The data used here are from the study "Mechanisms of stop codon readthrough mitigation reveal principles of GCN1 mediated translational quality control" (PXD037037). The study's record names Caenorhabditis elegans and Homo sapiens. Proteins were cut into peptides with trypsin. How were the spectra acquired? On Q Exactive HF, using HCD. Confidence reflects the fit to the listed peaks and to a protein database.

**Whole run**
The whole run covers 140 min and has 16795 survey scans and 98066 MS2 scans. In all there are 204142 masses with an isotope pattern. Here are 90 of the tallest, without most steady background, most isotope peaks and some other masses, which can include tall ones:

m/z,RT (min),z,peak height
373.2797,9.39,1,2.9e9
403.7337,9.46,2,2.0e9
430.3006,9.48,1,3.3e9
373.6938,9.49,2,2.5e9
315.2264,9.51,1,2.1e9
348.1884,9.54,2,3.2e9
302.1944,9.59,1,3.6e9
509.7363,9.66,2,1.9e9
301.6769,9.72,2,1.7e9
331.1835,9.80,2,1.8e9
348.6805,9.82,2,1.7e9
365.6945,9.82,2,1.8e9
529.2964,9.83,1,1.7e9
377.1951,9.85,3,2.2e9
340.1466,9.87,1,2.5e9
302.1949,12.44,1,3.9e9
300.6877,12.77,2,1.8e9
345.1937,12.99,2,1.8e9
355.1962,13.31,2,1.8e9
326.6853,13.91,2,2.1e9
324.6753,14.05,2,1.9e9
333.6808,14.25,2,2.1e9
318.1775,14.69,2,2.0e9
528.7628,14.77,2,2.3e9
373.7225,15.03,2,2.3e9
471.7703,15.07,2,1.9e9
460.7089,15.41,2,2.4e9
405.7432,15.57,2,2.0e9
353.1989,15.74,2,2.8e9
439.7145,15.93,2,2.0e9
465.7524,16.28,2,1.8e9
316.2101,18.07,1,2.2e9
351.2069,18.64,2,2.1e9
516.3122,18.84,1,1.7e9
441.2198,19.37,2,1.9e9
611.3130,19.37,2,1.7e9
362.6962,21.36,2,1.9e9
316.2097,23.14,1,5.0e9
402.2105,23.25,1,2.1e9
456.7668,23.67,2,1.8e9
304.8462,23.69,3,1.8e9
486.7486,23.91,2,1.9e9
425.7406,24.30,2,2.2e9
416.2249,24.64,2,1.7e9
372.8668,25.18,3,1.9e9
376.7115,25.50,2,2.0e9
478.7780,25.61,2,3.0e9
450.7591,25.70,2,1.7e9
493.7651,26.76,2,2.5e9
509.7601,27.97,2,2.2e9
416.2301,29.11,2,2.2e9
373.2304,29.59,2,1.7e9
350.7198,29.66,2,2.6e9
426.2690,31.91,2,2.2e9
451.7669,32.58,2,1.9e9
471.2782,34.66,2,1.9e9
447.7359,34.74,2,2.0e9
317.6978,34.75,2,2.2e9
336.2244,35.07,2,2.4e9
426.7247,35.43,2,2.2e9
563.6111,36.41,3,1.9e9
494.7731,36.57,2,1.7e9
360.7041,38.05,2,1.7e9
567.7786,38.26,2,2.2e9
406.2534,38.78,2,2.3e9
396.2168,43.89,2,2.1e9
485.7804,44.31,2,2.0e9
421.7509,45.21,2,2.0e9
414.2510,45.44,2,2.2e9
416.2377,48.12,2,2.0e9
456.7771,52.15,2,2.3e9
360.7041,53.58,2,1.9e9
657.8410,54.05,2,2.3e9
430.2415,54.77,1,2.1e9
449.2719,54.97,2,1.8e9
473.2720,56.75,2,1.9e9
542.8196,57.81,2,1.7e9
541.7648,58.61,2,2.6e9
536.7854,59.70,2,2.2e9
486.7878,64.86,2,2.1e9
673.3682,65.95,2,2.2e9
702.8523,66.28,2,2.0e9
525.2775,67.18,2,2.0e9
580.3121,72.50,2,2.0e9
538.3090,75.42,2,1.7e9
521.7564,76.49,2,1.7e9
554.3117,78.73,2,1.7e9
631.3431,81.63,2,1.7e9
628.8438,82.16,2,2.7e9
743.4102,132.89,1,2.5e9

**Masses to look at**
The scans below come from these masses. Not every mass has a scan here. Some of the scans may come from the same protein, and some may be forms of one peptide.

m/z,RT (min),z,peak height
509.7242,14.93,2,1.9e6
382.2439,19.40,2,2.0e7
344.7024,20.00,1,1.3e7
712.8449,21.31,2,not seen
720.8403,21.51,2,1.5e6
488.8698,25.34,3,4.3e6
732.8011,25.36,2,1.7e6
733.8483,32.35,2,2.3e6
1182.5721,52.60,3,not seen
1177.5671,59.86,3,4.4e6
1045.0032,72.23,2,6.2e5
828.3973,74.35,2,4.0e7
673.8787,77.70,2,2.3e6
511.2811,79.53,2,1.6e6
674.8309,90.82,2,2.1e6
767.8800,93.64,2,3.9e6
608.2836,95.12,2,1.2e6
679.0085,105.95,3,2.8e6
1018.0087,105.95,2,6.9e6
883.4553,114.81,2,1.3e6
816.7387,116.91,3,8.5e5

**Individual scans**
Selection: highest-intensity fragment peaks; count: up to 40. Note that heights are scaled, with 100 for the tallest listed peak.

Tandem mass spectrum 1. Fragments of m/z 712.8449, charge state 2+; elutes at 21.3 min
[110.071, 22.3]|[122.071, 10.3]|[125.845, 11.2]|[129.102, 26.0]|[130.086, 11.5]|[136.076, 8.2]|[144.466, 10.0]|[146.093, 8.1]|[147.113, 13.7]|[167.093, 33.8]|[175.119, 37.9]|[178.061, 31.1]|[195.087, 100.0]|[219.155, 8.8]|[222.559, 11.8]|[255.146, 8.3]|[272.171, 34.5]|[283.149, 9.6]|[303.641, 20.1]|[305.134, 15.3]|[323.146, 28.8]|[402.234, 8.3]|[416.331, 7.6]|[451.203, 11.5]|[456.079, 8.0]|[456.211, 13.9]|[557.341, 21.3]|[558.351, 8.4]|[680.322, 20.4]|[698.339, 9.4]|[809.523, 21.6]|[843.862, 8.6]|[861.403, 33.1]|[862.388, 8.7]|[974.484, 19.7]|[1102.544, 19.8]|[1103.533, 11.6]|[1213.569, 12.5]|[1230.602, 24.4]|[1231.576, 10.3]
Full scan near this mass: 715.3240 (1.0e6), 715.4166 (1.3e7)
Peak annotations: 175.12 (y1), 272.17 (y2), 974.48 (y8), 1102.54 (y9), 1230.60 (y10), 195.09 (b2), 323.15 (b3), 451.20 (b4), 255.15 (y2-NH3), 1213.57 (y10-NH3), 305.13 (b3-H2O), 167.09 (a2), 110.07 (immonium H)
Sequence: HGQQC(+57.02)LKM(+15.99)PGPR
ID confidence: 85%
Other contenders: something unlisted - 15%

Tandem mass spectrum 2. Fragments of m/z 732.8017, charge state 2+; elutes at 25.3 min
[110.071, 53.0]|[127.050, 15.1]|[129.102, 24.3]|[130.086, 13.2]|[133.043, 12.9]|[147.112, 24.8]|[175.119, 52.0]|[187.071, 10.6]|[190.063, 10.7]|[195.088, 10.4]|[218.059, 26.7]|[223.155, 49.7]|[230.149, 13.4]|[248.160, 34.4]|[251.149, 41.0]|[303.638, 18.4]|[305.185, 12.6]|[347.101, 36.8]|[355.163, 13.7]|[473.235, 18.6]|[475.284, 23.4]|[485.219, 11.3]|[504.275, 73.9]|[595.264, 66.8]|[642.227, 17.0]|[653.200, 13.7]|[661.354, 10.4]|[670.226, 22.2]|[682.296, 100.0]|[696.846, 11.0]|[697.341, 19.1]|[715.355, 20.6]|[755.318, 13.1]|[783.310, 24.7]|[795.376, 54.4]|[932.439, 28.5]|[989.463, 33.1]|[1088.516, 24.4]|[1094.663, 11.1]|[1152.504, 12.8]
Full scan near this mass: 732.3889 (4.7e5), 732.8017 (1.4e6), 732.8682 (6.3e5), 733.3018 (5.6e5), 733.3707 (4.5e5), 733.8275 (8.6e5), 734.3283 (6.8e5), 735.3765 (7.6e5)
Peak annotations: 175.12 (y1), 595.26 (y4), 682.30 (y5), 795.38 (y6), 932.44 (y7), 989.46 (y8), 218.06 (b2), 347.10 (b3), 670.23 (b6), 783.31 (b7), 133.04 (a1), 190.06 (a2), 642.23 (a6), 755.32 (a7), 187.07 (int(GE)), 195.09 (int(GH)), 223.16 (int(HL-CO)), 251.15 (int(HL)), 110.07 (immonium H)
Sequence: C(+57.02)GEEGHLSPYC(+57.02)R
ID confidence: 99%
Other contenders: none found

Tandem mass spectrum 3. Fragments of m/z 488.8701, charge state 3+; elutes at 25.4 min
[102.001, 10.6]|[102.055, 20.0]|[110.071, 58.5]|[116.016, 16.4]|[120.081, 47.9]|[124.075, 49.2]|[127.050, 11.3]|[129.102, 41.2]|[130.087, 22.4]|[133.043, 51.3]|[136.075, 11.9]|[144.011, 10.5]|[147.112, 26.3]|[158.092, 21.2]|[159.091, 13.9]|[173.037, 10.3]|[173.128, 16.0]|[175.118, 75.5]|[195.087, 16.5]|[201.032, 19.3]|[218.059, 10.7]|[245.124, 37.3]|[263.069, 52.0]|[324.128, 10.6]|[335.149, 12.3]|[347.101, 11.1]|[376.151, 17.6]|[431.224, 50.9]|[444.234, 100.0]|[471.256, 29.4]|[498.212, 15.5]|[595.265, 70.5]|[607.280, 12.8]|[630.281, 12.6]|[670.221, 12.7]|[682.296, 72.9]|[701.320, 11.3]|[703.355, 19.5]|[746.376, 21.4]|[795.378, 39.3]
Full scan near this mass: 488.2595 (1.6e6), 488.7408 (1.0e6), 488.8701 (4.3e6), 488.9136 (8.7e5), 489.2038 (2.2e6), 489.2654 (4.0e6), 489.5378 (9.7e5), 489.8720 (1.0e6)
The same neutral mass as scan 2, at another charge and at about the same time. Shared peaks include that scan's b2, b3, b6, y1, y4, y5 and y6.
Peak annotations: 175.12 (y1), 335.15 (y2), 498.21 (y3), 595.27 (y4), 682.30 (y5), 795.38 (y6), 218.06 (b2), 347.10 (b3), 670.22 (b6), 158.09 (y1-NH3), 133.04 (a1), 324.13 (int(EGH)), 102.06 (immonium E), 110.07 (immonium H), 136.08 (immonium Y)
Sequence: C(+57.02)GEEGHLSPYC(+57.02)R
ID confidence: 99%
Other contenders: none found

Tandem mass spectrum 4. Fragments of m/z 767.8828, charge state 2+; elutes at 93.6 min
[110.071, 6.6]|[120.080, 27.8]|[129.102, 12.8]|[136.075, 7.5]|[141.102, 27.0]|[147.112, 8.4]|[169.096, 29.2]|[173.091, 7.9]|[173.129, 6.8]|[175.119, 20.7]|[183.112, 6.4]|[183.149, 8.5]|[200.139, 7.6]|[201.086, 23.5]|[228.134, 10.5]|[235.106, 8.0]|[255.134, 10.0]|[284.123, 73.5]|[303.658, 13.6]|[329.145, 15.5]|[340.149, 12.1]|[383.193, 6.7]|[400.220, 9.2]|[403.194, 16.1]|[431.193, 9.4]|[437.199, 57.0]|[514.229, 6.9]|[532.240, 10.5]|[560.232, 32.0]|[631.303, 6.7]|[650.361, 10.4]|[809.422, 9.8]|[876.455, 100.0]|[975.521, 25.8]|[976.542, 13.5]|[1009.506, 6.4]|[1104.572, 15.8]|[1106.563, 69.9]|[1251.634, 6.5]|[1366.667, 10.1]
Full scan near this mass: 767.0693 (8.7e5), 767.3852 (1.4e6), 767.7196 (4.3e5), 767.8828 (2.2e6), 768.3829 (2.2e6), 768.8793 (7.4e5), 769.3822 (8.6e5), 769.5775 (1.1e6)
Peak annotations: 175.12 (y1), 650.36 (y5), 876.46 (y7), 975.52 (y8), 1104.57 (y9), 1251.63 (y10), 1366.67 (y11), 169.10 (b2), 284.12 (b3), 431.19 (b4), 560.23 (b5), 141.10 (a2), 403.19 (a4), 532.24 (a5), 200.14 (int(LN-CO)), 228.13 (int(LN)), 120.08 (immonium F)
Sequence: PADFEVPETFLNR
ID confidence: 99%
Other contenders: none found

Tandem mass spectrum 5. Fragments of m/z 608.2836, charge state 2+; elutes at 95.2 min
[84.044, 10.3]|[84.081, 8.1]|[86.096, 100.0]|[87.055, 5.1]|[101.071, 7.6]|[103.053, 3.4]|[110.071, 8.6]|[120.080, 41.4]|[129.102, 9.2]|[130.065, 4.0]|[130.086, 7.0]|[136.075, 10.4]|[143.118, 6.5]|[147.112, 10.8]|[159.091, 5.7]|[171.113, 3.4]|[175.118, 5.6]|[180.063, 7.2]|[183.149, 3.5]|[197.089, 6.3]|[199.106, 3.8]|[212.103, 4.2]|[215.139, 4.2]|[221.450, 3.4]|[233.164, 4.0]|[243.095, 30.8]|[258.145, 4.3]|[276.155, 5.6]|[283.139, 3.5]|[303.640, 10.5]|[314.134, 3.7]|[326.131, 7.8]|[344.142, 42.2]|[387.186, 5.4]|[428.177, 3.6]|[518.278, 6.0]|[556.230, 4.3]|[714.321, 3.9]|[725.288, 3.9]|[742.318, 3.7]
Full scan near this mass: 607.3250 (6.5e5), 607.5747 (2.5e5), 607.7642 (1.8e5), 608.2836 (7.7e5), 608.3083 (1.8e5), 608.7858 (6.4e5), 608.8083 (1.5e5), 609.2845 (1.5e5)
Peak annotations: -
Sequence: unidentified

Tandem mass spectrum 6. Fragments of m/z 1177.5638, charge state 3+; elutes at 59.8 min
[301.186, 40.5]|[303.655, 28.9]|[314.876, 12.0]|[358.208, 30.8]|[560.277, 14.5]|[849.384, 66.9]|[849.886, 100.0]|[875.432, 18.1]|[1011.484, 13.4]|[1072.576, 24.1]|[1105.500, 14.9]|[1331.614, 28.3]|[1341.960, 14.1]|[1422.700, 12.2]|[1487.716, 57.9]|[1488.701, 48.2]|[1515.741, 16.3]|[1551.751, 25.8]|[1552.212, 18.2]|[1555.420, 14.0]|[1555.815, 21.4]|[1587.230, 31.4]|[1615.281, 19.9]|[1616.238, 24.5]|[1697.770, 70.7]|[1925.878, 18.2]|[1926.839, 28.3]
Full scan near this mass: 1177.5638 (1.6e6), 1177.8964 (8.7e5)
Peak annotations: 301.19 (y3), 358.21 (y4), 1487.72 (y30(2+)), 1331.61 (b27(2+)), 1515.74 (b31(2+)), 1615.28 (b34(2+))
Sequence: AEAAAAAMATPARPGEAEDAAERPLQDEPAAAAGPGK with an M+1 precursor
ID confidence: 25%
Other contenders: AEAAAAAMATPARPGEAEDAAERPLQ(+0.98)DEPAAAAGPGK - 10%; something unlisted - 65%

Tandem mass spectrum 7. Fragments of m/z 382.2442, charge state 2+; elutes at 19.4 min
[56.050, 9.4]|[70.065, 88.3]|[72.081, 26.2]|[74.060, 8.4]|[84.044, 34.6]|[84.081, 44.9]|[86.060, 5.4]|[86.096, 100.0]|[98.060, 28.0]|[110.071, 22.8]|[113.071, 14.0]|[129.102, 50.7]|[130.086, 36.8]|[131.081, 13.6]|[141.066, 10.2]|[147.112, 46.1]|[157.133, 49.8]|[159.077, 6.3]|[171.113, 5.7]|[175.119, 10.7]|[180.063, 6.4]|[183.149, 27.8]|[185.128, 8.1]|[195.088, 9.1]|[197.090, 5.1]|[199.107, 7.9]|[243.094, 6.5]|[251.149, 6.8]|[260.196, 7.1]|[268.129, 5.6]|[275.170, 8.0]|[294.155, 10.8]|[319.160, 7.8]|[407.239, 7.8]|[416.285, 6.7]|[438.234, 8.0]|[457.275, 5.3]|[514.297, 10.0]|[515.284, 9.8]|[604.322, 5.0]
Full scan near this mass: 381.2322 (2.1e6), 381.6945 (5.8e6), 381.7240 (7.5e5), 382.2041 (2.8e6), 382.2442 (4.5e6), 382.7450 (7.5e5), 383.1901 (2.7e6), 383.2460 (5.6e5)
Peak annotations: 147.11 (y1), 260.20 (y2), 416.29 (y4), 129.10 (y1-H2O), 130.09 (y1-NH3), 183.15 (a2), 195.09 (int(HG)), 251.15 (int(LH)), 294.16 (int(HGV)), 407.24 (int(LHGV)), 70.07 (immonium P), 72.08 (immonium V), 84.08 (immonium K-NH3), 86.10 (immonium L/I), 110.07 (immonium H)
Sequence: PLHGVLK
ID confidence: 60%
Other contenders: something unlisted - 40%

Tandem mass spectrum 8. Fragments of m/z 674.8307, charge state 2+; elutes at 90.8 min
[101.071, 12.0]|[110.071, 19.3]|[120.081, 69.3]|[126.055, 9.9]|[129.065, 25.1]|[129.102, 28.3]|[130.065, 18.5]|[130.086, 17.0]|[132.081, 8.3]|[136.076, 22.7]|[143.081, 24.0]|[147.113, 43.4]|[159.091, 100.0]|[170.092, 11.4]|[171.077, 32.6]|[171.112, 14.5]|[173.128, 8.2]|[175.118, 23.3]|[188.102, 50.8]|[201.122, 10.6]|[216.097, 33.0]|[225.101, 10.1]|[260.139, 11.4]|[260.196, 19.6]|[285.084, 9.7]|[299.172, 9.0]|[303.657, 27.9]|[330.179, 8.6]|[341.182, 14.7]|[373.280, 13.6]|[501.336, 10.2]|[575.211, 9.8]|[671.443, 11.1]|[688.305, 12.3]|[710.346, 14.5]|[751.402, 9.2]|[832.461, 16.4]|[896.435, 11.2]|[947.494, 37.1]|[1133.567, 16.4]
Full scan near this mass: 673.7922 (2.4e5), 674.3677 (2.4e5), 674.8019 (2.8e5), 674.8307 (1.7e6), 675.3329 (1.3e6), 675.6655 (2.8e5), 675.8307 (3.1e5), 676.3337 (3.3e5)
Peak annotations: 147.11 (y1), 260.20 (y2), 373.28 (y3), 832.46 (y7), 947.49 (y8), 1133.57 (y9), 216.10 (b2), 129.10 (y1-H2O), 130.09 (y1-NH3), 188.10 (a2), 171.11 (int(GL)), 159.09 (immonium W)
Sequence: NTWDC(+57.02)GLQ(+0.98)ILK
ID confidence: 60%
Other contenders: something unlisted - 40%

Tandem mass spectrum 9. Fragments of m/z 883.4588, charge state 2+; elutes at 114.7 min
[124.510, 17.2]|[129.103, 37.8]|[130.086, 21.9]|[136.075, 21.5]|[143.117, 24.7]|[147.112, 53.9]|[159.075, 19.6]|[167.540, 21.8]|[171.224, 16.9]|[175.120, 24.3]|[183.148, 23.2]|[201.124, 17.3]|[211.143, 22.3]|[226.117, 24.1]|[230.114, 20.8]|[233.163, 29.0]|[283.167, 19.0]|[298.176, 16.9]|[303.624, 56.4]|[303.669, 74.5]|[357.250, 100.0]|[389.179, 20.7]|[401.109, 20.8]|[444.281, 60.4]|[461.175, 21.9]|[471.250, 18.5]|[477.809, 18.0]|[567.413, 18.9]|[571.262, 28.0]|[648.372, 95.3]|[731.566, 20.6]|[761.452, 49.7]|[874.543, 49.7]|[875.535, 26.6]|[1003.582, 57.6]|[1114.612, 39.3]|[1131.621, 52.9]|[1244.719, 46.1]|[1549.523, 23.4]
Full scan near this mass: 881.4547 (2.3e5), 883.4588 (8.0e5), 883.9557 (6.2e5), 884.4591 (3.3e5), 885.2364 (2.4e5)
Peak annotations: 147.11 (y1), 357.25 (y3), 444.28 (y4), 648.37 (y6), 761.45 (y7), 874.54 (y8), 1003.58 (y9), 1131.62 (y10), 1244.72 (y11), 159.08 (b2), 129.10 (y1-H2O), 130.09 (y1-NH3), 1114.61 (y10-NH3), 183.15 (int(PL-CO)), 211.14 (int(PL)), 298.18 (int(SPL)), 389.18 (int(GFSP))
Sequence: TGSEM(+15.99)LQELLGFSPLK
ID confidence: 99%
Other contenders: none found

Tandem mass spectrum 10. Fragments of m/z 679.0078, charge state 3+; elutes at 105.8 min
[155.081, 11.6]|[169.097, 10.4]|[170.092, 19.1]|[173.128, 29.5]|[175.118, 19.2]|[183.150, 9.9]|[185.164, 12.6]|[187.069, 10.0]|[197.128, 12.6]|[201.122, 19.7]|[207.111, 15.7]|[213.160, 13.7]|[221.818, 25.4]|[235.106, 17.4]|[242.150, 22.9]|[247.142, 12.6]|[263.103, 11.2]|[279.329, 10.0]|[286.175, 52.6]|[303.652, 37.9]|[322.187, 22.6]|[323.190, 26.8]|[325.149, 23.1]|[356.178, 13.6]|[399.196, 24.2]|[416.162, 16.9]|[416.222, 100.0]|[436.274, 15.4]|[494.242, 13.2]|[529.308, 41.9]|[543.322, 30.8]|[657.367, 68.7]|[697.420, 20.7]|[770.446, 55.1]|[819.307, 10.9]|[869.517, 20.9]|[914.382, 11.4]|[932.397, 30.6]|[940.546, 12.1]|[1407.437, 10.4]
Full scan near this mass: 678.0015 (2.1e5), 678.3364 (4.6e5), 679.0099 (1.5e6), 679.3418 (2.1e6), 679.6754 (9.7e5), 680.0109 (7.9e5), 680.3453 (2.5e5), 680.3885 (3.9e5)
Peak annotations: 175.12 (y1), 416.22 (y4), 529.31 (y5), 657.37 (y6), 770.45 (y7), 869.52 (y8), 940.55 (y9), 201.12 (b2), 819.31 (b8), 932.40 (b9), 399.20 (y4-NH3), 914.38 (b9-H2O), 173.13 (a2), 155.08 (int(PG)), 185.16 (int(VI-CO)), 207.11 (int(YA-CO)), 213.16 (int(VI)), 235.11 (int(YA)), 242.15 (int(IQ))
Sequence: SIGM(+15.99)DPSDIYAVIQIPGSR
ID confidence: 99%
Other contenders: none found

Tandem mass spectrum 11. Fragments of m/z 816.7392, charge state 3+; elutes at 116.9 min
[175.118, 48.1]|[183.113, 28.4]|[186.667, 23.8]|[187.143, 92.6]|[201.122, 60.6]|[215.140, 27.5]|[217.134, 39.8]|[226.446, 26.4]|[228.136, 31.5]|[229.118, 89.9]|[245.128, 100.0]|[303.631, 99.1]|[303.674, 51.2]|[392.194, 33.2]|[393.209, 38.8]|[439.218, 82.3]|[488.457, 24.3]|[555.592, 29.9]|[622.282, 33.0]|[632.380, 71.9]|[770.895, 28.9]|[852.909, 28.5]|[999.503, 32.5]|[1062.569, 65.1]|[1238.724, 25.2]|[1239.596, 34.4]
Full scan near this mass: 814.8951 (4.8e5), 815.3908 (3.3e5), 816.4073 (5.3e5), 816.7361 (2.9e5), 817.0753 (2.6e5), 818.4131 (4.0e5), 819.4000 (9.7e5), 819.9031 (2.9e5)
Peak annotations: -
Sequence: no peptide assigned

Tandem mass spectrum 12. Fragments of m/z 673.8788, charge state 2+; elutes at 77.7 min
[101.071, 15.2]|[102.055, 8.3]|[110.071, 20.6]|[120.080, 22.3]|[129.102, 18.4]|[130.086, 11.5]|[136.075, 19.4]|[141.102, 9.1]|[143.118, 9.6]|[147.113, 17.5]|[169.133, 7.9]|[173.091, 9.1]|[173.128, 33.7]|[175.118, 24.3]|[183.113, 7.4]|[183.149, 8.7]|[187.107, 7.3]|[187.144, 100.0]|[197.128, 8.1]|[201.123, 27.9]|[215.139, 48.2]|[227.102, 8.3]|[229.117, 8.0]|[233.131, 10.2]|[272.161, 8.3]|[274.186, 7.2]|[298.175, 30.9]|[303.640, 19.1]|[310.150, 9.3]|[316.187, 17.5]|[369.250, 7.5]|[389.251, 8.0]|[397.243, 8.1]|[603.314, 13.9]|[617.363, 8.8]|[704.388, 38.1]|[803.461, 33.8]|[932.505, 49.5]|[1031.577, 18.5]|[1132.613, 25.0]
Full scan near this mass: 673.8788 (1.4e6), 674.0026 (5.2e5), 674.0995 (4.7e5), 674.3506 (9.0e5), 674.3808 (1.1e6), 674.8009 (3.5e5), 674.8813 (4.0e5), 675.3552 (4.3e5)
Peak annotations: 175.12 (y1), 389.25 (y3), 617.36 (y5), 704.39 (y6), 803.46 (y7), 932.51 (y8), 1031.58 (y9), 1132.61 (y10), 215.14 (b2), 316.19 (b3), 197.13 (b2-H2O), 298.18 (b3-H2O), 397.24 (b4-H2O), 187.14 (a2), 173.13 (int(TV-CO)), 183.11 (int(TV-H2O)), 187.11 (int(VS)), 201.12 (int(TV)), 229.12 (int(VE)), 102.06 (immonium E)
Sequence: TLTVEVSVETIR
ID confidence: 99%
Other contenders: none found

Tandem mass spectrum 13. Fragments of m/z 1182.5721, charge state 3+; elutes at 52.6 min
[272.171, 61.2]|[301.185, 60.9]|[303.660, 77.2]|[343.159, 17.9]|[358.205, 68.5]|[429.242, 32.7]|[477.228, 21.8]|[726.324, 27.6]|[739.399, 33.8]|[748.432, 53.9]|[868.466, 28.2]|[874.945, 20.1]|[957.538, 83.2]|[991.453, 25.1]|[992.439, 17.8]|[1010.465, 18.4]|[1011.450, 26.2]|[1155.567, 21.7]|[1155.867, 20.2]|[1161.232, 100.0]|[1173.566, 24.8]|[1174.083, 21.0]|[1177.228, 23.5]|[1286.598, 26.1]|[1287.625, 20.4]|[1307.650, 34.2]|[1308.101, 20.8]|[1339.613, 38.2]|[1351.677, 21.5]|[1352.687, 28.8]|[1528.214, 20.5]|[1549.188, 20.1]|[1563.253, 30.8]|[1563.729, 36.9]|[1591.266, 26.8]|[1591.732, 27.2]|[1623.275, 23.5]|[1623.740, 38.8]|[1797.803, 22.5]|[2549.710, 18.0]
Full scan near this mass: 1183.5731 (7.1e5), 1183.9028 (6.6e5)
Peak annotations: 301.19 (y3), 358.21 (y4), 429.24 (y5), 739.40 (y9), 868.47 (y10), 874.95 (y18(2+)), 1287.63 (y26(2+)), 343.16 (b4), 1797.80 (b19), 1339.61 (b27(2+)), 1623.28 (b34(2+)), 1161.23 (prec-CH4SO(3+))
Sequence: AEAAAAAM(+15.99)ATPARPGEAEDAAERPLQDEPAAAAGPGK
ID confidence: 90%
Other contenders: none found

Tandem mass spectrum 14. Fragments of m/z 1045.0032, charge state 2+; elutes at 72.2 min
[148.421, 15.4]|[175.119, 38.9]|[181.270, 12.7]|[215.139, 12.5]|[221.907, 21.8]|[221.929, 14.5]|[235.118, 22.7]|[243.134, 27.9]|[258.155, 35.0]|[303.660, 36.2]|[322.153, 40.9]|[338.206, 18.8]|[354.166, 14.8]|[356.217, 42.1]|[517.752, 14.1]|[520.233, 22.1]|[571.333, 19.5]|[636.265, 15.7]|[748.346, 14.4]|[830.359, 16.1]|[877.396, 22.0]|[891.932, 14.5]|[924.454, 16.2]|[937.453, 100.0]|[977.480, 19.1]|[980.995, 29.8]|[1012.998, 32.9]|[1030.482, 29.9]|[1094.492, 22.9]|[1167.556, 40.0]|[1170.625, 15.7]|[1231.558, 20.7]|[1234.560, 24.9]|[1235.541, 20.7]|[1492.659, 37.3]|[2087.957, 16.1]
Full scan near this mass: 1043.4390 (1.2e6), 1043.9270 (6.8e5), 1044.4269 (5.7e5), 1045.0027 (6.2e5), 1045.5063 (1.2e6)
Peak annotations: 175.12 (y1), 322.15 (y2), 1094.49 (y9), 1231.56 (y10), 243.13 (b2), 356.22 (b3), 258.16 (y2-CH4SO), 1167.56 (y10-CH4SO), 338.21 (b3-H2O), 215.14 (a2)
Sequence: EILLEM(+15.99)IHSIQNSQDM(+15.99)R
ID confidence: 90%
Other contenders: none found

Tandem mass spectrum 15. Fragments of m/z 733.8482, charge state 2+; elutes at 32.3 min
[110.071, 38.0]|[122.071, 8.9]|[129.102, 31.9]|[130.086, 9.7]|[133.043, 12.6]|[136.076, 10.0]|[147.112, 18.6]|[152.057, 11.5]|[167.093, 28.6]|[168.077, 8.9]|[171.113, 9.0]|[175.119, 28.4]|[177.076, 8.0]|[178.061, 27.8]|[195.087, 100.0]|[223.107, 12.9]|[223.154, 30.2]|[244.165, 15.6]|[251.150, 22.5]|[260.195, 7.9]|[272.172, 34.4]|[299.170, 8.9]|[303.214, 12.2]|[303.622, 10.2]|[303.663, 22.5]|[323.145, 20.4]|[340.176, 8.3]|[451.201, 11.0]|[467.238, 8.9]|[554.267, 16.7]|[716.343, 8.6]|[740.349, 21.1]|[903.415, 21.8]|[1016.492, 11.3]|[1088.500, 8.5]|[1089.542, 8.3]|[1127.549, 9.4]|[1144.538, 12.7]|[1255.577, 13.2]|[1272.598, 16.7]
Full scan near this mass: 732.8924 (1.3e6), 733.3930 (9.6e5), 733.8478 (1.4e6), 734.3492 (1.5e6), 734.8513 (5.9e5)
Peak annotations: 175.12 (y1), 272.17 (y2), 1016.49 (y8), 1144.54 (y9), 1272.60 (y10), 195.09 (b2), 323.15 (b3), 451.20 (b4), 1127.55 (y9-NH3), 1255.58 (y10-NH3), 177.08 (b2-H2O), 167.09 (a2), 110.07 (immonium H), 133.04 (immonium C(cam))
Sequence: HGQQC(+57.02)LK(+58.01)MPGPR
ID confidence: 35%
Other contenders: something unlisted - 65%

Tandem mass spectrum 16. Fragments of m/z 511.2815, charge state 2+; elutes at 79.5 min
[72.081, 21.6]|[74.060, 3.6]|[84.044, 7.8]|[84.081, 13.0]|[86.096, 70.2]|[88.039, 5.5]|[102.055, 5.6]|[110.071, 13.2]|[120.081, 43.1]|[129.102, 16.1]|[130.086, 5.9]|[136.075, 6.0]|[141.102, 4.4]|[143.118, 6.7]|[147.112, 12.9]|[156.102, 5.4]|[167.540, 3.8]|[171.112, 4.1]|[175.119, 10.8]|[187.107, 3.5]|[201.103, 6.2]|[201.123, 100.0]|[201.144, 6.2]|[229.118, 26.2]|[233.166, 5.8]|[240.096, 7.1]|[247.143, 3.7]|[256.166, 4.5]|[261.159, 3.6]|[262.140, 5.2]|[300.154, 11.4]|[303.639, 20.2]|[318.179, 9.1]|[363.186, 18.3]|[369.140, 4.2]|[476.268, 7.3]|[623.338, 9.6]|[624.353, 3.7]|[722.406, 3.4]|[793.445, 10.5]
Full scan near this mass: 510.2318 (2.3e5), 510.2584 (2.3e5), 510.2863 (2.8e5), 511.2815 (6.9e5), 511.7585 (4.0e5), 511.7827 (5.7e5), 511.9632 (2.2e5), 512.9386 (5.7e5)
Peak annotations: 147.11 (y1), 262.14 (y2), 363.19 (y3), 476.27 (y4), 623.34 (y5), 722.41 (y6), 793.45 (y7), 229.12 (b2), 300.15 (b3), 129.10 (y1-H2O), 130.09 (y1-NH3), 88.04 (a1), 201.12 (a2), 143.12 (int(AV-CO)), 171.11 (int(AV)), 233.17 (int(FI-CO)), 247.14 (int(VF)), 261.16 (int(FI)), 318.18 (int(AVF)), 72.08 (immonium V), 74.06 (immonium T), 84.08 (immonium K-NH3), 86.10 (immonium L/I), 120.08 (immonium F)
Sequence: DIAVFITDK
ID confidence: 99%
Other contenders: none found

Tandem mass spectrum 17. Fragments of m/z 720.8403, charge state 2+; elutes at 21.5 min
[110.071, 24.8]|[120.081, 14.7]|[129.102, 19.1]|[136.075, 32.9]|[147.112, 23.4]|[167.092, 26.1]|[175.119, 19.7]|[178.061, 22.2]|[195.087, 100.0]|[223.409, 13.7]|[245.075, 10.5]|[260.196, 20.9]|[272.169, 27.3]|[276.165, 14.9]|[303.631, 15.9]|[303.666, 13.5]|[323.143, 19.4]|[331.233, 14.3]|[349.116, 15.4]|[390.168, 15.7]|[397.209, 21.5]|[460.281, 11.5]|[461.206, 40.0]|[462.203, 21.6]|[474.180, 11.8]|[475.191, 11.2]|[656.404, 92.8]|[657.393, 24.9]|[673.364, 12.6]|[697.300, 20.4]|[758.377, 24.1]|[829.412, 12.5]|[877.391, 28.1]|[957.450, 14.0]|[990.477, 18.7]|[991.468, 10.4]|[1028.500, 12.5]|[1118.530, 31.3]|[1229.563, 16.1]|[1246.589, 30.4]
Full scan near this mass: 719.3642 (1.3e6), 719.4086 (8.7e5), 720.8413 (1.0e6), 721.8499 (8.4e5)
Peak annotations: 175.12 (y1), 272.17 (y2), 990.48 (y8), 1118.53 (y9), 1246.59 (y10), 195.09 (b2), 323.14 (b3), 1229.56 (y10-NH3), 167.09 (a2), 110.07 (immonium H)
Sequence: HGQQC(+57.02)LKM(+15.99)P(+15.99)GPR
ID confidence: 35%
Other contenders: something unlisted - 65%

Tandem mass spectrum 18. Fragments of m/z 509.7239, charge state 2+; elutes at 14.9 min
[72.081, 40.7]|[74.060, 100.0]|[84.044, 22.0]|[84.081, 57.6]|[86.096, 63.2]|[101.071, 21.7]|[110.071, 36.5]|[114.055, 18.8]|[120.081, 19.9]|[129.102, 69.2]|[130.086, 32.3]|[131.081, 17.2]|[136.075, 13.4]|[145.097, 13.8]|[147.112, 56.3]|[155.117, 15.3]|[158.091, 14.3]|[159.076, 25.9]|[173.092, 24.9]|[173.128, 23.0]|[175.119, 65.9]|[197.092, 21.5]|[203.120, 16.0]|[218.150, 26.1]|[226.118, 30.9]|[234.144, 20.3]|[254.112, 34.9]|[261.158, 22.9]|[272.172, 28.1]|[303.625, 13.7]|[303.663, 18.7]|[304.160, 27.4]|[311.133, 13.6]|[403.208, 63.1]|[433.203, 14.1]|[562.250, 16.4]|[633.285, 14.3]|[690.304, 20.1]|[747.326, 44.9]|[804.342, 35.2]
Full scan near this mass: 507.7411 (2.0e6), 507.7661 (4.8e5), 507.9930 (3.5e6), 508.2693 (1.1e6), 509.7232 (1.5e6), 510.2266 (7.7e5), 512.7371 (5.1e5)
Peak annotations: 175.12 (y1), 304.16 (y2), 433.20 (y3), 562.25 (y4), 633.29 (y5), 690.30 (y6), 747.33 (y7), 804.34 (y8), 114.06 (b1), 158.09 (y1-NH3), 197.09 (b2-H2O), 254.11 (b3-H2O), 311.13 (b4-H2O), 74.06 (immonium T), 84.04 (immonium E-H2O)
Sequence: (+42.01)-ATGGGAEEER
ID confidence: 99%
Other contenders: none found

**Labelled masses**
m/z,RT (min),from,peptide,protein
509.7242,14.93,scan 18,(+42.01)-ATGGGAEEER,ZCCHC3
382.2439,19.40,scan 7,PLHGVLK (uncertain),-
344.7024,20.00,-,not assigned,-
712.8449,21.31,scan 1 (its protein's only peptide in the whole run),HGQQC(+57.02)LKM(+15.99)PGPR,ANO2 (rests on one peptide)
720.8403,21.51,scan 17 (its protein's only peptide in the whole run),HGQQC(+57.02)LKM(+15.99)P(+15.99)GPR (only a guess),"ANO2, if the peptide is right (rests on one peptide)"
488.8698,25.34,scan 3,C(+57.02)GEEGHLSPYC(+57.02)R,ZCCHC3
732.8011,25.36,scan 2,C(+57.02)GEEGHLSPYC(+57.02)R,ZCCHC3
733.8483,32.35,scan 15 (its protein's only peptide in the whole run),HGQQC(+57.02)LK(+58.01)MPGPR (only a guess),"ANO2, if the peptide is right (rests on one peptide)"
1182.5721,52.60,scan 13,AEAAAAAM(+15.99)ATPARPGEAEDAAERPLQDEPAAAAGPGK,ZCCHC3
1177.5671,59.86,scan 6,AEAAAAAMATPARPGEAEDAAERPLQDEPAAAAGPGK with an M+1 precursor (only a guess),"ZCCHC3, if the peptide is right"
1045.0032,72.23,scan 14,EILLEM(+15.99)IHSIQNSQDM(+15.99)R,BAG2
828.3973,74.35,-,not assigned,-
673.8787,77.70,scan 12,TLTVEVSVETIR,BAG2
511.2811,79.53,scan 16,DIAVFITDK,NOP9
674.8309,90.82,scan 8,NTWDC(+57.02)GLQ(+0.98)ILK (uncertain),"SLC25A1, if the peptide is right"
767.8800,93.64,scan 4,PADFEVPETFLNR,NOP9
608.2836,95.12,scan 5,not assigned,-
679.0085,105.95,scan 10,SIGM(+15.99)DPSDIYAVIQIPGSR,ZCCHC3
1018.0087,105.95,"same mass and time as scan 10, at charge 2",SIGM(+15.99)DPSDIYAVIQIPGSR,ZCCHC3
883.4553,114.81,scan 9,TGSEM(+15.99)LQELLGFSPLK,NOP9
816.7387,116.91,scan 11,not assigned,-

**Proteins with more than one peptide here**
- Scans 2, 3, 10, 13 and 18: 4 peptides of Zinc finger CCHC domain-containing protein 3 (ZCCHC3, Q9NUD5, Homo sapiens). These scans cover residues 2-11, 126-162, 192-210 and 356-367 of its 403 residues. Scan 6 may belong here too.
- Scans 4, 9 and 16: 3 peptides of Nucleolar protein 9 (NOP9, Q86U38, Homo sapiens). These scans cover residues 105-120, 244-256 and 267-275 of its 636 residues.
- Scans 12 and 14: 2 peptides of BAG family molecular chaperone regulator 2 (BAG2, O95816, Homo sapiens). These scans cover residues 54-70 and 91-102 of its 211 residues.